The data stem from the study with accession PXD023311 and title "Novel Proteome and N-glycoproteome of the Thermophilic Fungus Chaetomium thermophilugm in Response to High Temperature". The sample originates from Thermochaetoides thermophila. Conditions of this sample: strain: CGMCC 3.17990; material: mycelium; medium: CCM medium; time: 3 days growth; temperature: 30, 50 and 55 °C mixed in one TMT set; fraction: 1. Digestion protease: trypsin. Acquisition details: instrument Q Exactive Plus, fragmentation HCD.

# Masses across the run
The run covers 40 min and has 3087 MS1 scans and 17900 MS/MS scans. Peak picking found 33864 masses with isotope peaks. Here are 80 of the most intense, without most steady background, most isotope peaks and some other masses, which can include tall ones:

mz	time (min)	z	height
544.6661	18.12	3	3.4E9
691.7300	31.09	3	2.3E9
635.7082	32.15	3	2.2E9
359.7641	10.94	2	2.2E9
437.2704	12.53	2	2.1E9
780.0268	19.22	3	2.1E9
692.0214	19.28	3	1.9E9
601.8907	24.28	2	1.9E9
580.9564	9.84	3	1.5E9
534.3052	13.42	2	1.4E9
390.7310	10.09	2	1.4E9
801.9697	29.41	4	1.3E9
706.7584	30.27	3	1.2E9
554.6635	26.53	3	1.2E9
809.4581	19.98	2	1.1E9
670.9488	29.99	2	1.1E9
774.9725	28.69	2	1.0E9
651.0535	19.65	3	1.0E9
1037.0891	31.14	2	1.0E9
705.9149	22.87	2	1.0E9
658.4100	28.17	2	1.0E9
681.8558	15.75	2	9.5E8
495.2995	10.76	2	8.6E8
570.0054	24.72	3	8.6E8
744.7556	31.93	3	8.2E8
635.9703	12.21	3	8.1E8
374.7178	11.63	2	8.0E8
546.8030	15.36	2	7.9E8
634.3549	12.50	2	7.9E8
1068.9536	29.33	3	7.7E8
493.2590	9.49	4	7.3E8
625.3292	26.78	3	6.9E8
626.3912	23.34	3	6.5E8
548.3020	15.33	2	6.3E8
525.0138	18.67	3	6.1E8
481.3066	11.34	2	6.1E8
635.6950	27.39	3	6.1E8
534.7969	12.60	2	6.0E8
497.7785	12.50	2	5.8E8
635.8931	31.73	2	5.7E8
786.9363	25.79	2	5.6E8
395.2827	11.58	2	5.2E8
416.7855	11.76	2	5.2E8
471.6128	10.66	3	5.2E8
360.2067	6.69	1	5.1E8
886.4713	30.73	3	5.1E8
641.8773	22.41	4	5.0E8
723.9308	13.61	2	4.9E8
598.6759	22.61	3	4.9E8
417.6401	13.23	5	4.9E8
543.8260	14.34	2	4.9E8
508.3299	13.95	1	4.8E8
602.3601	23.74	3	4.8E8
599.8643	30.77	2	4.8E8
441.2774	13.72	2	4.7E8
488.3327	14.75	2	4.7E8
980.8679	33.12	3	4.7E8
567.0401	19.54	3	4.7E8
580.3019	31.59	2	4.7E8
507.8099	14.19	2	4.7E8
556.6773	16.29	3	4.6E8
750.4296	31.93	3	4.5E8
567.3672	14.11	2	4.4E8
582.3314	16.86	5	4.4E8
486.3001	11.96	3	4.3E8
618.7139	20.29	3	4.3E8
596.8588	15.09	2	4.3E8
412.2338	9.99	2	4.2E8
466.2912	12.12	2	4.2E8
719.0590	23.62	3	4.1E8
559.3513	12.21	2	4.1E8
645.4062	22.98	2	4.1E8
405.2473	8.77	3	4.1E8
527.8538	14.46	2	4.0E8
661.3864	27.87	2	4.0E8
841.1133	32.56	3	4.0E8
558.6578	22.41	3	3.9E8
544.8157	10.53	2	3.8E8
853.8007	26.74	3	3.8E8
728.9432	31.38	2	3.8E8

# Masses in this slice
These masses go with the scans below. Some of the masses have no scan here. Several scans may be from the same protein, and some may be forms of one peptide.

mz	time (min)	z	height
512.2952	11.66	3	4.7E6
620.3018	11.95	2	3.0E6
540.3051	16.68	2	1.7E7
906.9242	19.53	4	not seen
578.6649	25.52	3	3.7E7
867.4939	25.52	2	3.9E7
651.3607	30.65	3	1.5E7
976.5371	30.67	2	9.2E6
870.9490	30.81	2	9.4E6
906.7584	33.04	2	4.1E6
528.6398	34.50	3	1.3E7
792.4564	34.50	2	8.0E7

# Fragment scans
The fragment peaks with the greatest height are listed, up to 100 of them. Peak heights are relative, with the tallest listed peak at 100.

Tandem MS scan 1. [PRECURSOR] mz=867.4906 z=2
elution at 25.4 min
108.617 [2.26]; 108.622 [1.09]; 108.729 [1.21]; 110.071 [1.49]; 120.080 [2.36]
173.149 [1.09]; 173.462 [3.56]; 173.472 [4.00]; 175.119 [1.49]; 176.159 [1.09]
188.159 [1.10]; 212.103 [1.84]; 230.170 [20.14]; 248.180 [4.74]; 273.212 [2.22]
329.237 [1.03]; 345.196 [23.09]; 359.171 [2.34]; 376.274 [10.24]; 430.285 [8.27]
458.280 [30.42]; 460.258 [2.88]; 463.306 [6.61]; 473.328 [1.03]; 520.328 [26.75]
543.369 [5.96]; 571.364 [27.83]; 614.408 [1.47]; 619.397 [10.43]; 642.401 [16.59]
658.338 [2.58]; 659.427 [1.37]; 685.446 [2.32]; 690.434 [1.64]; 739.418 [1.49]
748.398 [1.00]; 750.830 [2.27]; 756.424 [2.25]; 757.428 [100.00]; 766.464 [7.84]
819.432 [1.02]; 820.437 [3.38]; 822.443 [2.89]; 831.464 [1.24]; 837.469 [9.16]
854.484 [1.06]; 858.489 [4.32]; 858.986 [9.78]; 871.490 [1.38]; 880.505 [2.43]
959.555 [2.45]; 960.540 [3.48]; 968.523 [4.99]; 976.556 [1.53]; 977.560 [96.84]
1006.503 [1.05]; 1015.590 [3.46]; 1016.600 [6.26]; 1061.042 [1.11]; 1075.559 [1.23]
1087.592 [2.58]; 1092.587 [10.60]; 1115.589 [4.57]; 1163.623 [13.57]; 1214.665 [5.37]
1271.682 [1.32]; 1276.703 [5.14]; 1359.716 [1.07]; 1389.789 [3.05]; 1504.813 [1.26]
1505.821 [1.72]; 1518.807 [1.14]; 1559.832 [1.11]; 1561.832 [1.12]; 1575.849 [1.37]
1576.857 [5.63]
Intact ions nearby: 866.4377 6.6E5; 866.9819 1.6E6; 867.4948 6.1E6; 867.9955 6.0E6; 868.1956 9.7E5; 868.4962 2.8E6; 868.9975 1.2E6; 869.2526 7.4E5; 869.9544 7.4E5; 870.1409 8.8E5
Labelled peaks:
mz,ion
757.428,b5
977.560,y7
458.280,b2
571.364,b3
520.328,y3
345.196,b1
230.170,cleaved tag
642.401,b4
1163.623,y9
1092.587,y8
619.397,y4
376.274,y1
858.986,parent-NH3²⁺
430.285,a2
766.464,y5
463.306,y2
543.369,a3
1214.665,b9
1276.703,y10
968.523,b7
1115.589,b8
858.489,parent-H2O²⁺
960.540,y7-NH3
1389.789,y11
1087.592,a8
959.555,y7-H2O
880.505,y6
120.080,imm. F
359.171,internal PNF
212.103,internal PN
739.418,b5-H2O
614.408,a4
1271.682,b10
1075.559,y8-NH3
854.484,b6
Call: [+229.1629]-DLIADPNFVGSK[+229.1629]
Est. probability: 0.99
Other candidates: none found
Protein: Phosphoglucomutase (CTHT_0010310, G0S0K2, Chaetomium thermophilum)

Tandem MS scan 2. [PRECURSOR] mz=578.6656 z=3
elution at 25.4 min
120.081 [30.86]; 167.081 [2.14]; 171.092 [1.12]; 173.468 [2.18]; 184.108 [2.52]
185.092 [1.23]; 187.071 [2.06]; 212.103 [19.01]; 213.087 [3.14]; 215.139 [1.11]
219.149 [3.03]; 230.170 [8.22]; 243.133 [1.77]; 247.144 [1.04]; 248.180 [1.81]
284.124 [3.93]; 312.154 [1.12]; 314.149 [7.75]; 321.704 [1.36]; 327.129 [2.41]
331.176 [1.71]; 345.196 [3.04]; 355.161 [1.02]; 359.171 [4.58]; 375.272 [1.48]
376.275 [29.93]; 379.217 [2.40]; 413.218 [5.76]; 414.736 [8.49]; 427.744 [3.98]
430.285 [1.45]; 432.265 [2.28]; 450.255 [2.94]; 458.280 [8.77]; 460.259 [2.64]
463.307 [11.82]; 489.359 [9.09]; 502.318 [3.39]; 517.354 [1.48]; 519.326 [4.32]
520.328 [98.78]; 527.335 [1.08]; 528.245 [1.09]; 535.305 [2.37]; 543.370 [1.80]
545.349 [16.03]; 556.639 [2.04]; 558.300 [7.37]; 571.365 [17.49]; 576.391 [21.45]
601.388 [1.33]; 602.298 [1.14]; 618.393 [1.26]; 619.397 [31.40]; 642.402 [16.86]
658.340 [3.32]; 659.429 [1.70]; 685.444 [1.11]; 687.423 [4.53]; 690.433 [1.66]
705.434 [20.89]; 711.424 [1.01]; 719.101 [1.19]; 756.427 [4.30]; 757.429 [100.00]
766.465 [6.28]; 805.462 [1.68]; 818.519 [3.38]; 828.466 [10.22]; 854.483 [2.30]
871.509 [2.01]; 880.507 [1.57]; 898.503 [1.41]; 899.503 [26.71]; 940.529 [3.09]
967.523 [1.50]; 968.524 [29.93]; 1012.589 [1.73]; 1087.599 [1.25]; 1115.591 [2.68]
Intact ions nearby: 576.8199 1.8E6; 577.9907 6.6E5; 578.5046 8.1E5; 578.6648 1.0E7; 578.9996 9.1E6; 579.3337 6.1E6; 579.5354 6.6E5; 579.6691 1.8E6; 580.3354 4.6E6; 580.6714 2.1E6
Same neutral mass as scan 1, in a different charge state and at about the same time. Shared peaks include that scan's b7, b8, y1, y2, y3, y4, y5 and y6.
Labelled peaks:
mz,ion
757.429,b5
520.328,y3
619.397,y4
120.081,imm. F
376.275,y1
968.524,b7
212.103,internal PN
571.365,b3
642.402,b4
463.307,y2
458.280,b2
230.170,cleaved tag
766.465,y5
359.171,internal PNF
284.124,internal ADP
502.318,y3-H2O
213.087,internal DP
940.529,a7
345.196,b1
219.149,internal FV-CO
1115.591,b8
184.108,internal PN-CO
327.129,internal DPN
854.483,b6
187.071,internal AD
543.370,a3
880.507,y6
430.285,a2
601.388,y4-H2O
1087.599,a8
185.092,internal DP-CO
247.144,internal FV
Call: [+229.1629]-DLIADPNFVGSK[+229.1629]
Est. probability: 0.99
Other candidates: none found
Protein: Phosphoglucomutase (CTHT_0010310, G0S0K2, Chaetomium thermophilum)

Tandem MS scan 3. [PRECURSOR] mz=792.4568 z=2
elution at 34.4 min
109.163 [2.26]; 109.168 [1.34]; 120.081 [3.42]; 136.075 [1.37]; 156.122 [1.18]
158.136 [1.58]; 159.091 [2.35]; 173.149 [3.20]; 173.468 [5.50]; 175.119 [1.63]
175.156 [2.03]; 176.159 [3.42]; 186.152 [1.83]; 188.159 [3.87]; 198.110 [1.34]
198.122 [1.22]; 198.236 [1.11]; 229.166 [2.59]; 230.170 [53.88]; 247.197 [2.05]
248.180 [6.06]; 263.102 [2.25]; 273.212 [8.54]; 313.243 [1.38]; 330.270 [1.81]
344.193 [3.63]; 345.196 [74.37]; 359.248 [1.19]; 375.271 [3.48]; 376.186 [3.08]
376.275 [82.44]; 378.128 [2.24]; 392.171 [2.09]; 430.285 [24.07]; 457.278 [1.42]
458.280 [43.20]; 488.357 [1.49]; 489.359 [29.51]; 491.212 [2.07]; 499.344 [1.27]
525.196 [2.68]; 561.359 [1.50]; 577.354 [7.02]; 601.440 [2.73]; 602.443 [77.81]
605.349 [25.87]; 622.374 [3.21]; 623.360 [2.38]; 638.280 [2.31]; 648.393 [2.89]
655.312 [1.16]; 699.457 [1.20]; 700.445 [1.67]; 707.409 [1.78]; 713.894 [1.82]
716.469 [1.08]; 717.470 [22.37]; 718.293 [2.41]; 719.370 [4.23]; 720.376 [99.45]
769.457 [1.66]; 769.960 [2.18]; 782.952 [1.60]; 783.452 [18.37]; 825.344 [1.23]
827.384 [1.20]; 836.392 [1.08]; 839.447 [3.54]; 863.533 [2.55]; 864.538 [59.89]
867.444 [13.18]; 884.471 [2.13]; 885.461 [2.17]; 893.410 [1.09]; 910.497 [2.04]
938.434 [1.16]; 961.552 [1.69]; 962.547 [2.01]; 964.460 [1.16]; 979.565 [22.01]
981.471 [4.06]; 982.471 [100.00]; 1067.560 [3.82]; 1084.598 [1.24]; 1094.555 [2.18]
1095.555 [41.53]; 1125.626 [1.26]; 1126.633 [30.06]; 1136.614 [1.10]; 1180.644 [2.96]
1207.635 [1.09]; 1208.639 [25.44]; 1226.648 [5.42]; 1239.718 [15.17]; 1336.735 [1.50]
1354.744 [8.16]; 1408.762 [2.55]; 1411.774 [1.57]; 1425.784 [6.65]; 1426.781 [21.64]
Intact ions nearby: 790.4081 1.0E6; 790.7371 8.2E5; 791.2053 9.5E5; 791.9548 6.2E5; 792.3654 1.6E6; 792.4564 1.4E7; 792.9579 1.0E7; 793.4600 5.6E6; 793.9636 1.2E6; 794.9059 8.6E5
Labelled peaks:
mz,ion
982.471,b6
720.376,b4
376.275,y1
602.443,y3
345.196,b1
864.538,y5
230.170,cleaved tag
458.280,b2
1095.555,b7
1126.633,y7
489.359,y2
605.349,b3
1208.639,b8
430.285,a2
717.470,y4
979.565,y6
783.452,parent-H2O²⁺
1239.718,y8
867.444,b5
577.354,a3
1067.560,a7
839.447,a5
120.081,imm. F
376.186,internal IFD
1180.644,a8
525.196,internal FDFD
263.102,internal FD
378.128,internal DFD
491.212,internal DFDL
962.547,y6-NH3
961.552,y6-H2O
700.445,y4-NH3
699.457,y4-H2O
359.248,y1-NH3
964.460,b6-H2O
Call: [+229.1629]-DIFDFDLIK[+229.1629]
Est. probability: 0.99
Other candidates: none found
Protein: Phosphoglucomutase (CTHT_0010310, G0S0K2, Chaetomium thermophilum)

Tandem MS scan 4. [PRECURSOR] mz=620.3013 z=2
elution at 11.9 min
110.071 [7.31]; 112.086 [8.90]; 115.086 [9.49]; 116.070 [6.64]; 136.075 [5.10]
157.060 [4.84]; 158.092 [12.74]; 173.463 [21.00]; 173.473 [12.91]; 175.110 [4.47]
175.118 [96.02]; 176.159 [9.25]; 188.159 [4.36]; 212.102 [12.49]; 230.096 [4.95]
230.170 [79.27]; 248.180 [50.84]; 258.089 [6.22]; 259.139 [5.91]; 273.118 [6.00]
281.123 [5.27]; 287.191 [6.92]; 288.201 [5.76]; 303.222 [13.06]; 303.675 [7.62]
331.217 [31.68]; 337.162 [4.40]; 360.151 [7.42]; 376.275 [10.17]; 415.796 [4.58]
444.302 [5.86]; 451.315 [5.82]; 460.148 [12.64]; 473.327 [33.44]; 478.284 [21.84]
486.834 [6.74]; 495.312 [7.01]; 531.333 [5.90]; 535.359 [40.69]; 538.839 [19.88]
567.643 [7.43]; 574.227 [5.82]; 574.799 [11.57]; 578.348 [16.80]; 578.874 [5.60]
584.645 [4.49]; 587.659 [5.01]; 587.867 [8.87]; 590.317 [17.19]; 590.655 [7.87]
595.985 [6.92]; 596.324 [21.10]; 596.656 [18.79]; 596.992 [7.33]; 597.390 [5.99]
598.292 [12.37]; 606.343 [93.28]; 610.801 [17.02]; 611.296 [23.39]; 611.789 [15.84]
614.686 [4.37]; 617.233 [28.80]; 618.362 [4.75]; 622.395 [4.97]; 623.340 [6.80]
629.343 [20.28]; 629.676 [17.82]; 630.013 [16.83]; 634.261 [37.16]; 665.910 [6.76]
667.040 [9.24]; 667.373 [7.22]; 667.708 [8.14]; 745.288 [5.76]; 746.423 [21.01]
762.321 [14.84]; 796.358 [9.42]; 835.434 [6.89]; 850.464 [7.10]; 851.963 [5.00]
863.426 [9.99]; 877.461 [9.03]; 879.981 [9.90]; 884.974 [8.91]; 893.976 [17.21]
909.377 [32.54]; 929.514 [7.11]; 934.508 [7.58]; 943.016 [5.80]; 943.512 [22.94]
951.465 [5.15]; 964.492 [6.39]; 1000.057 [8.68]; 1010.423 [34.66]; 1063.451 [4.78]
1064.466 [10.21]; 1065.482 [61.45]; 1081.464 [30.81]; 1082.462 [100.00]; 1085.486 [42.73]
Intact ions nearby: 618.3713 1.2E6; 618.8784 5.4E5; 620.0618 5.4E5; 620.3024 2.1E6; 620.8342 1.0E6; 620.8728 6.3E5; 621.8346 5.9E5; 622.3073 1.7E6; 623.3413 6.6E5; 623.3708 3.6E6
Labelled peaks: nothing assigned
Call: unknown
Some peaks fit a peptide that may have been co-isolated: [+229.1629]-TLSSQMSTR [z=2] - y1 175.118, b2 444.302, b3 531.333, b4 618.362, b5 746.423, y7 796.358, b6 877.461, b7 964.492

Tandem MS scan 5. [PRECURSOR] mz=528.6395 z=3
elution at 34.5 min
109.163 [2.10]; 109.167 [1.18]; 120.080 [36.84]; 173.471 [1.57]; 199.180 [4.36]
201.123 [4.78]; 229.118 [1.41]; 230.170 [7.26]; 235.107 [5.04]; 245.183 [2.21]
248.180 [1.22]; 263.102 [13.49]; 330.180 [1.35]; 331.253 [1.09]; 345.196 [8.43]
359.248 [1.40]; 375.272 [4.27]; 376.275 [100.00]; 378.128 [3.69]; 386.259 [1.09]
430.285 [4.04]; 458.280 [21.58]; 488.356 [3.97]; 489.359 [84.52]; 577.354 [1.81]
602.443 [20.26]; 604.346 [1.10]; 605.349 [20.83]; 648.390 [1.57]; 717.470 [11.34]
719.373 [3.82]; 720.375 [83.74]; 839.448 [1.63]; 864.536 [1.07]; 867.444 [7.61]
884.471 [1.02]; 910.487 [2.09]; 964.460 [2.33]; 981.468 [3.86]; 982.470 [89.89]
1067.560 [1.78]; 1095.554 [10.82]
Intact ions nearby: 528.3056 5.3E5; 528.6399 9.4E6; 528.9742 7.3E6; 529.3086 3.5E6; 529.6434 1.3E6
The same neutral mass as scan 3, at another charge and at about the same time. The peaks in common include that scan's b5, b6, b7, y1, y2, y3, y4 and y5.
Labelled peaks:
mz,ion
376.275,y1
982.470,b6
489.359,y2
720.375,b4
120.080,imm. F
458.280,b2
605.349,b3
602.443,y3
263.102,internal FD
717.470,y4
1095.554,b7
345.196,b1
867.444,b5
230.170,cleaved tag
235.107,internal FD-CO
201.123,internal DL-CO
430.285,a2
378.128,internal DFD
964.460,b6-H2O
245.183,y2²⁺
577.354,a3
1067.560,a7
839.448,a5
229.118,internal DL
359.248,y1-NH3
864.536,y5
Call: [+229.1629]-DIFDFDLIK[+229.1629]
Est. probability: 0.99
Other candidates: none found
Protein: Phosphoglucomutase (CTHT_0010310, G0S0K2, Chaetomium thermophilum)

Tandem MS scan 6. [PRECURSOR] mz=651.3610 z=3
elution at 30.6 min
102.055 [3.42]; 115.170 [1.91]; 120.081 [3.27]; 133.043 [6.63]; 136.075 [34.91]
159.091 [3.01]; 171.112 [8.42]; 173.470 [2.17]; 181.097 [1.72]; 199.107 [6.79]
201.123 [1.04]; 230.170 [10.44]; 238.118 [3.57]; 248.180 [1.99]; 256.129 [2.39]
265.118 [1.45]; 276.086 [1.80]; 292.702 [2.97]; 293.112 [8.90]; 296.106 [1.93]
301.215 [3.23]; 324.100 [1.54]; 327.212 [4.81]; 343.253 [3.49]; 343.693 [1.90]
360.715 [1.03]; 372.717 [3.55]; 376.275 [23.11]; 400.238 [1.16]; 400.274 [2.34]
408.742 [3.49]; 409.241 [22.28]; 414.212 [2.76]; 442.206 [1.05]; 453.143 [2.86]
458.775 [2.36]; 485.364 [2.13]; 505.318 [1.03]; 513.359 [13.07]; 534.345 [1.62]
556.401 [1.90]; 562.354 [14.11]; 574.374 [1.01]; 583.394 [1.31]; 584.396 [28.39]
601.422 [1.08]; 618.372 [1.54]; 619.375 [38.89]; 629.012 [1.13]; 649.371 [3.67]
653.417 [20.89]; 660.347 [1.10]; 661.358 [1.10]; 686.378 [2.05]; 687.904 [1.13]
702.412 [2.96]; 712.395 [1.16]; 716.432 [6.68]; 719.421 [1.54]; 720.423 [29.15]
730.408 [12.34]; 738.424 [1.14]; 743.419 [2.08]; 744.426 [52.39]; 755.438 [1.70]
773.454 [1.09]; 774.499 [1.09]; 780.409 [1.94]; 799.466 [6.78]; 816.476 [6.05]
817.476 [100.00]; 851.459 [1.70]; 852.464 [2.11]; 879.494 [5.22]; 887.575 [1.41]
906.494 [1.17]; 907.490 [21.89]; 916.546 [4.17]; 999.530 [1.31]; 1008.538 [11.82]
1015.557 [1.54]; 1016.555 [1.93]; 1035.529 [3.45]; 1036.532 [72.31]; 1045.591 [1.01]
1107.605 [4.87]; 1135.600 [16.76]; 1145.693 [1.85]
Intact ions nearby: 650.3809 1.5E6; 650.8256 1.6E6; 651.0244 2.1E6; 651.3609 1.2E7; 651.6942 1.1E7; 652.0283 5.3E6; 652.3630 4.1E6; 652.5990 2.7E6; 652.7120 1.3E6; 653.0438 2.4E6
Labelled peaks:
mz,ion
817.476,y5
1036.532,b7
744.426,b5
619.375,y3
136.075,imm. Y
720.423,y4
584.396,b4
376.275,y1
409.241,y5²⁺
907.490,b6
1135.600,b8
562.354,y2
513.359,b3
1008.538,a7
230.170,cleaved tag
293.112,internal YE
171.112,internal GL
199.107,internal PT
799.466,y5-H2O
716.432,a5
133.043,imm. C(cam)
879.494,a6
1107.605,a8
916.546,y6
238.118,internal PTG-H2O
343.253,b1
102.055,imm. E
159.091,imm. W
702.412,y4-H2O
453.143,internal C[+57.0215]YE
256.129,internal PTG
458.775,y6²⁺
400.274,b2
485.364,a3
296.106,internal C[+57.0215]Y-CO
556.401,a4
181.097,internal PT-H2O
324.100,internal C[+57.0215]Y
265.118,internal YE-CO
400.238,y5-H2O²⁺
442.206,internal PTGW
360.715,y4²⁺
1045.591,y7
Call: [+229.1629]-LGLAC[+57.0215]YEVPTGWK[+229.1629]
Est. probability: 0.99
Other candidates: none found
Protein: Phosphoglucomutase (CTHT_0010310, G0S0K2, Chaetomium thermophilum)

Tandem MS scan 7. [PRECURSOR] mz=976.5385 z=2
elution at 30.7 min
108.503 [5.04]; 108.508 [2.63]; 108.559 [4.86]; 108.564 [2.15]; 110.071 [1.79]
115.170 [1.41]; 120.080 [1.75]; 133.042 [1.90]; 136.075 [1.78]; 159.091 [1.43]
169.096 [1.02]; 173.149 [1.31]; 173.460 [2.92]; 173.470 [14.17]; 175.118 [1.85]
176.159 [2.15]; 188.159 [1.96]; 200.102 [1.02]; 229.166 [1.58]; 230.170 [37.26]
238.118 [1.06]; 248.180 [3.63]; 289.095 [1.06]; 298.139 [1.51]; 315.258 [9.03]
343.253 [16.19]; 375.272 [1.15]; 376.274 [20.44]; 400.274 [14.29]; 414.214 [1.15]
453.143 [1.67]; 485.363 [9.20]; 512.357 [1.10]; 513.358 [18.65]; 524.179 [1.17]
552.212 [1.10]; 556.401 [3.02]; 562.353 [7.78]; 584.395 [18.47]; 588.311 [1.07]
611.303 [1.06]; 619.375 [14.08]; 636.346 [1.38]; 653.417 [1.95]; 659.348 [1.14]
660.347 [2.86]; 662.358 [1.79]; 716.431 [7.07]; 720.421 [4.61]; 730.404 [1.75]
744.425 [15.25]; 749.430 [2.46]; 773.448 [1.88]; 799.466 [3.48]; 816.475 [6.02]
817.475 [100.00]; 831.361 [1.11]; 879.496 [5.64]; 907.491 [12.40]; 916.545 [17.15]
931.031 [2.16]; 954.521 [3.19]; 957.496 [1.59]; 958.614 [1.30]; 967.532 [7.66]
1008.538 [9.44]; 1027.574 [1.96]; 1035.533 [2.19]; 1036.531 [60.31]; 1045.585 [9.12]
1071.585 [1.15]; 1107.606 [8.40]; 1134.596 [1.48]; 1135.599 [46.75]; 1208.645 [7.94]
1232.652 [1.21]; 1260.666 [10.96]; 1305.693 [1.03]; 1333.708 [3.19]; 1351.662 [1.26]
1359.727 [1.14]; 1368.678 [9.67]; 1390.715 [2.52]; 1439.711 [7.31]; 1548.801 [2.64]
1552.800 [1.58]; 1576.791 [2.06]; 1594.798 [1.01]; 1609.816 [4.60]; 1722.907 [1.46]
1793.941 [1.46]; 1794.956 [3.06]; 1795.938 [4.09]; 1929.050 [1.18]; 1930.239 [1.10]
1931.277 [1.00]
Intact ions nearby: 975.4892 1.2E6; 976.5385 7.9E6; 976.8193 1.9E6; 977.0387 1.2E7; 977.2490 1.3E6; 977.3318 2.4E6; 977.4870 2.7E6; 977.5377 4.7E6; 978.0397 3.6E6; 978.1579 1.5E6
Same neutral mass as scan 6, at another charge and at about the same time. Recurring here: that scan's b8, y1, y2, y3, y4, y5, y6 and y7.
Labelled peaks:
mz,ion
817.475,y5
1036.531,b7
1135.599,b8
230.170,cleaved tag
376.274,y1
513.358,b3
584.395,b4
916.545,y6
343.253,b1
744.425,b5
400.274,b2
619.375,y3
907.491,b6
1368.678,y9
1008.538,a7
485.363,a3
1045.585,y7
315.258,a1
1107.606,a8
1208.645,y8
562.353,y2
967.532,parent-H2O²⁺
1439.711,y10
716.431,a5
879.496,a6
720.421,y4
1609.816,y12
799.466,y5-H2O
1333.708,b10
556.401,a4
1548.801,a12
1390.715,b11
1576.791,b12
1027.574,y7-H2O
133.042,imm. C(cam)
136.075,imm. Y
453.143,internal C[+57.0215]YE
1552.800,y11
159.091,imm. W
1351.662,y9-NH3
1232.652,b9
524.179,internal AC[+57.0215]YE
552.212,internal C[+57.0215]YEV
Call: [+229.1629]-LGLAC[+57.0215]YEVPTGWK[+229.1629]
Est. probability: 0.99
Other candidates: none found
Protein: Phosphoglucomutase (CTHT_0010310, G0S0K2, Chaetomium thermophilum)

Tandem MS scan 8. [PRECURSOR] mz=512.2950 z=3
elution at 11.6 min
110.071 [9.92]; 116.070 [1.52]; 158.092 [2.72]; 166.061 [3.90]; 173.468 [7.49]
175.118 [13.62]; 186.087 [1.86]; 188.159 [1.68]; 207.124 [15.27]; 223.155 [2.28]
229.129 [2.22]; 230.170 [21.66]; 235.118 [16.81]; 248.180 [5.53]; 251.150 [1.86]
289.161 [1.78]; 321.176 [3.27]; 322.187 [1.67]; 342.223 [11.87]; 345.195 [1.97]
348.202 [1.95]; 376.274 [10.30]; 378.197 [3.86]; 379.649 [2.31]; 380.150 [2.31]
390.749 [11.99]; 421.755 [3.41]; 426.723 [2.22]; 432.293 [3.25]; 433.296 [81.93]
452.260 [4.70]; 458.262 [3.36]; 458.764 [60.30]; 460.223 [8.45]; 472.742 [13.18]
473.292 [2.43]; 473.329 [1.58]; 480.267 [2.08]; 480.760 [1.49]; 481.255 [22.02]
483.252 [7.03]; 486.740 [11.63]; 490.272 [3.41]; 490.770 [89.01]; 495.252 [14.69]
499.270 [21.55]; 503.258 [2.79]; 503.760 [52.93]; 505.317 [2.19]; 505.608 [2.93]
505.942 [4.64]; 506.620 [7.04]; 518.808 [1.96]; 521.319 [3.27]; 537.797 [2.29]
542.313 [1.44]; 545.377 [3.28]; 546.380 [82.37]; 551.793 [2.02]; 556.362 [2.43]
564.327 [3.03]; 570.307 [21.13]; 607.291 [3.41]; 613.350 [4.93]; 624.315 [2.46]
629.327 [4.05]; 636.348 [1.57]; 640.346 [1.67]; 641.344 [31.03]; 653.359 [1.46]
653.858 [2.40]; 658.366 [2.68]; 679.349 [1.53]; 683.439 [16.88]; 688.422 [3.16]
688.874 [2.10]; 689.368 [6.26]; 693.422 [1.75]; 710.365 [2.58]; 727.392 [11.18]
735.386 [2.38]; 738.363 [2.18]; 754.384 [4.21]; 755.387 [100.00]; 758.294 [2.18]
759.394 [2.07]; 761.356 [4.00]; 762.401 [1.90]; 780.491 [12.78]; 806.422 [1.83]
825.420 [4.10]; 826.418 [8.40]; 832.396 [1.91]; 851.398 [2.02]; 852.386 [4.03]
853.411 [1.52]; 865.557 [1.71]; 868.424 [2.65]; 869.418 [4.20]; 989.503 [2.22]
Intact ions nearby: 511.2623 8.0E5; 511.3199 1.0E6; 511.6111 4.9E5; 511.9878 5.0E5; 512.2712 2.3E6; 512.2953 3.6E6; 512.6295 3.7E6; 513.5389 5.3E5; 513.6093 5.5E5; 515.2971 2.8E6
Labelled peaks:
mz,ion
755.387,b6
546.380,y3
433.296,y2
641.344,b5
481.255,b3-H2O
230.170,cleaved tag
499.270,b3
570.307,b4
683.439,y4
235.118,internal PH
207.124,internal PH-CO
495.252,b8²⁺
780.491,y5
390.749,y5²⁺
342.223,y4²⁺
486.740,b8-NH3²⁺
727.392,a6
376.274,y1
110.071,imm. H
506.620,parent-NH3³⁺
613.350,a5
158.092,internal AN-CO
223.155,internal HI-CO
989.503,b8
738.363,b6-NH3
551.793,b9²⁺
518.808,y8²⁺
348.202,internal PHI
186.087,internal AN
251.150,internal HI
542.313,a4
Call: [+229.1629]-PGDAANPHIGK[+229.1629]
Est. probability: 0.99
Other candidates: none found
Protein: ATP phosphoribosyltransferase (CTHT_0031930, G0S4W7, Chaetomium thermophilum)

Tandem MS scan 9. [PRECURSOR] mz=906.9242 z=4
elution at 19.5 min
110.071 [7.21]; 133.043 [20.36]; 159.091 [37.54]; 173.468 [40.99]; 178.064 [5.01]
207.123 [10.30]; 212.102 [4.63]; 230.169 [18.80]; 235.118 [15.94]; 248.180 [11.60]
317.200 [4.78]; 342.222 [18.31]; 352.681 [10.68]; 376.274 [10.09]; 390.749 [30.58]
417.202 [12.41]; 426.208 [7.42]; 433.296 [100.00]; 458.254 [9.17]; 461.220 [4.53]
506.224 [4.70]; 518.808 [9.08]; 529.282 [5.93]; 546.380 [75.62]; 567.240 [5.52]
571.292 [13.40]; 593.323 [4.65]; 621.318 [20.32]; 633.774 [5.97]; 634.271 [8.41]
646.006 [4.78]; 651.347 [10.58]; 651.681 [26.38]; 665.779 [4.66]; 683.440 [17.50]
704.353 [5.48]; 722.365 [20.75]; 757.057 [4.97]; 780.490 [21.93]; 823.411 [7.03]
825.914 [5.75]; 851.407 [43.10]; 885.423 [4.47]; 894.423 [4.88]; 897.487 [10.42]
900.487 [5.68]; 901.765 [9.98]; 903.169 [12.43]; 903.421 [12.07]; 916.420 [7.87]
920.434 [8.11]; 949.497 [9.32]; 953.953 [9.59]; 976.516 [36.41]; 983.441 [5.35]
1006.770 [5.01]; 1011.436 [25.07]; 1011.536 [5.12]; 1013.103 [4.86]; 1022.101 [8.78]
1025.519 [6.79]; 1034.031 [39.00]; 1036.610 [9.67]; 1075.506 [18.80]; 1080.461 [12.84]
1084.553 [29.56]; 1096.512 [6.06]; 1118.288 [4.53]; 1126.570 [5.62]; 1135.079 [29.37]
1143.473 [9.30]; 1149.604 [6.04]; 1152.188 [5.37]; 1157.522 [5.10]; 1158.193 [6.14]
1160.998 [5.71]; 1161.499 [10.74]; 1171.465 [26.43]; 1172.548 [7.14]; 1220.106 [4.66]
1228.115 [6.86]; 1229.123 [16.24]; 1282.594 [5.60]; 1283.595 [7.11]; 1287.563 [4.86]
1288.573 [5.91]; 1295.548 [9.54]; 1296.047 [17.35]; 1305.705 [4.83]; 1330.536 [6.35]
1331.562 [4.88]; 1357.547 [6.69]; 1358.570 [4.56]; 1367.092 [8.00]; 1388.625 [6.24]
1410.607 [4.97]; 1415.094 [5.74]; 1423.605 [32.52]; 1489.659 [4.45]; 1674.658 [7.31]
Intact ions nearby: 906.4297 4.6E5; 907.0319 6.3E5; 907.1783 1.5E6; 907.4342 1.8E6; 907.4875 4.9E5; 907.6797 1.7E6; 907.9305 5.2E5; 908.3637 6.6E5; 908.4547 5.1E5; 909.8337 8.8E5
Compared with scan 8, this peptide measures about 2089.80 Da heavier. The peaks in common include scan 8's y1, y2, y3, y4, y4²⁺, y5, y5²⁺ and y8²⁺.
Labelled peaks:
mz,ion
433.296,y2
546.380,y3
851.407,b6
159.091,imm. W
976.516,y17²⁺
390.749,y5²⁺
1171.465,b8
1011.436,b7
780.490,y5
722.365,b5
133.043,imm. C(cam)
621.318,b4
230.169,cleaved tag
342.222,y4²⁺
683.440,y4
235.118,internal PH
651.347,y17³⁺
897.487,y15²⁺
207.123,internal PH-CO
376.274,y1
1036.610,y8
1143.473,a8
458.254,b3
518.808,y8²⁺
426.208,internal RPGD
110.071,imm. H
823.411,a6
1357.547,b9
704.353,b5-H2O
983.441,a7
1305.705,y11
593.323,a4
212.102,internal NP
Call: [+229.1629]-GGNYTEC[+57.0215]C[+57.0215]WTTNGTGQFRPGDAANPHIGK[+229.1629]
Est. probability: 0.90
Other candidates: none found
Protein: ATP phosphoribosyltransferase (CTHT_0031930, G0S4W7, Chaetomium thermophilum)

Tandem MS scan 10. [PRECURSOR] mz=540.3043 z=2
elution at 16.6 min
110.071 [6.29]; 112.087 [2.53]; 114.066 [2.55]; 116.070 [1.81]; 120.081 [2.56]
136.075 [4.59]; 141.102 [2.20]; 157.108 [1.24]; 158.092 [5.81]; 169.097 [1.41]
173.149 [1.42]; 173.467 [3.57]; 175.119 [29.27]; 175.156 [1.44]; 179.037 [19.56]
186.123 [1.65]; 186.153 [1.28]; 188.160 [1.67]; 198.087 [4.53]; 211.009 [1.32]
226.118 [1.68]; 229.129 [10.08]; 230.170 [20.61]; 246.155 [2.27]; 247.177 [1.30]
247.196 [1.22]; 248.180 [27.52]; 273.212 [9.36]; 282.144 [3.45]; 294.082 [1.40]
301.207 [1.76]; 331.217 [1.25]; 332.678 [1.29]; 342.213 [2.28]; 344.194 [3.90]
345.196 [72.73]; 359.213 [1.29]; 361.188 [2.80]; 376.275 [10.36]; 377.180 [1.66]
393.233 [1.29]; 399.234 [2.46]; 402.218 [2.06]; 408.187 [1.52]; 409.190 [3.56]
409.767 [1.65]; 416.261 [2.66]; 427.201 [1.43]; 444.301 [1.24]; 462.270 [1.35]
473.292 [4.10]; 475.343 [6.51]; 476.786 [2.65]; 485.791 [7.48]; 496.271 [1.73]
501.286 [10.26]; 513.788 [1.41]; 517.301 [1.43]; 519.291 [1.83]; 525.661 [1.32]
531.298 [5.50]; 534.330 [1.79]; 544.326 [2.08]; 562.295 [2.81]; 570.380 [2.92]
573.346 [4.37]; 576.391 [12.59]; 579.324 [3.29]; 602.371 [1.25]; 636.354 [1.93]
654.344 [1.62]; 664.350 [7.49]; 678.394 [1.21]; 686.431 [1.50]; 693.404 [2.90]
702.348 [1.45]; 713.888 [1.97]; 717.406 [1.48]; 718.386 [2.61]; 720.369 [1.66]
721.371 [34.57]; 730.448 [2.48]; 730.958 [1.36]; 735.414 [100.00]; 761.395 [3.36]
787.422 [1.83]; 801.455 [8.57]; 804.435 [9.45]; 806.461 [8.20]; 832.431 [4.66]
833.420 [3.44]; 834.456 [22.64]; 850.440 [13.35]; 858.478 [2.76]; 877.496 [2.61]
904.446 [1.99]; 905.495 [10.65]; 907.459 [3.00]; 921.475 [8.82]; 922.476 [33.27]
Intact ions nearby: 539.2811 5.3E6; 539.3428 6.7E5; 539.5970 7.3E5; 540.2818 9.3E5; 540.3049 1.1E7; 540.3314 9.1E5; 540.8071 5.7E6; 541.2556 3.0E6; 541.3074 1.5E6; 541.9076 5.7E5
Labelled peaks:
mz,ion
735.414,y7
345.196,b1
721.371,b5
175.119,y1
834.456,b6
230.170,cleaved tag
905.495,b7
501.286,b3
229.129,y2-NH3
806.461,a6
664.350,b4
158.092,y1-NH3
531.298,parent-H2O²⁺
136.075,imm. Y
473.292,a3
579.324,y5
562.295,y5-NH3
416.261,y4
877.496,a7
718.386,y7-NH3
112.087,imm. R-NH3
399.234,y4-NH3
342.213,y3-NH3
246.155,y2
402.218,b2
636.354,a4
377.180,internal GVYG
157.108,y1-H2O
678.394,y6
Call: [+229.1629]-N[+0.9840]GVYGLAR
Est. probability: 0.99
Other candidates: none found
Protein: Phosphoglucomutase (CTHT_0010310, G0S0K2, Chaetomium thermophilum)

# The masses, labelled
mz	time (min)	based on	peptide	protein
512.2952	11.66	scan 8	[+229.1629]-PGDAANPHIGK[+229.1629]	ATP phosphoribosyltransferase (G0S4W7)
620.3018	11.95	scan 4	unlabelled	-
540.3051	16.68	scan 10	[+229.1629]-N[+0.9840]GVYGLAR	Phosphoglucomutase (G0S0K2)
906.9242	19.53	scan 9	[+229.1629]-GGNYTEC[+57.0215]C[+57.0215]WTTNGTGQFRPGDAANPHIGK[+229.1629]	ATP phosphoribosyltransferase (G0S4W7)
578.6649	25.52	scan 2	[+229.1629]-DLIADPNFVGSK[+229.1629]	Phosphoglucomutase (G0S0K2)
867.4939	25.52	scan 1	[+229.1629]-DLIADPNFVGSK[+229.1629]	Phosphoglucomutase (G0S0K2)
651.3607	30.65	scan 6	[+229.1629]-LGLAC[+57.0215]YEVPTGWK[+229.1629]	Phosphoglucomutase (G0S0K2)
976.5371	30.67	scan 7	[+229.1629]-LGLAC[+57.0215]YEVPTGWK[+229.1629]	Phosphoglucomutase (G0S0K2)
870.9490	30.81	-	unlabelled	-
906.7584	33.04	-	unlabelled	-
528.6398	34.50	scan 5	[+229.1629]-DIFDFDLIK[+229.1629]	Phosphoglucomutase (G0S0K2)
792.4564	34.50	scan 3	[+229.1629]-DIFDFDLIK[+229.1629]	Phosphoglucomutase (G0S0K2)

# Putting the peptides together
- Scans 1, 2, 3, 5, 6, 7 and 10: 4 peptides of Phosphoglucomutase (CTHT_0010310, G0S0K2, Chaetomium thermophilum). These scans cover residues 192-200, 316-323, 338-350 and 444-455 of its 554 residues.
- Scans 8 and 9: 2 peptides of ATP phosphoribosyltransferase (CTHT_0031930, G0S4W7, Chaetomium thermophilum). These scans cover residues 36-64 of its 95 residues.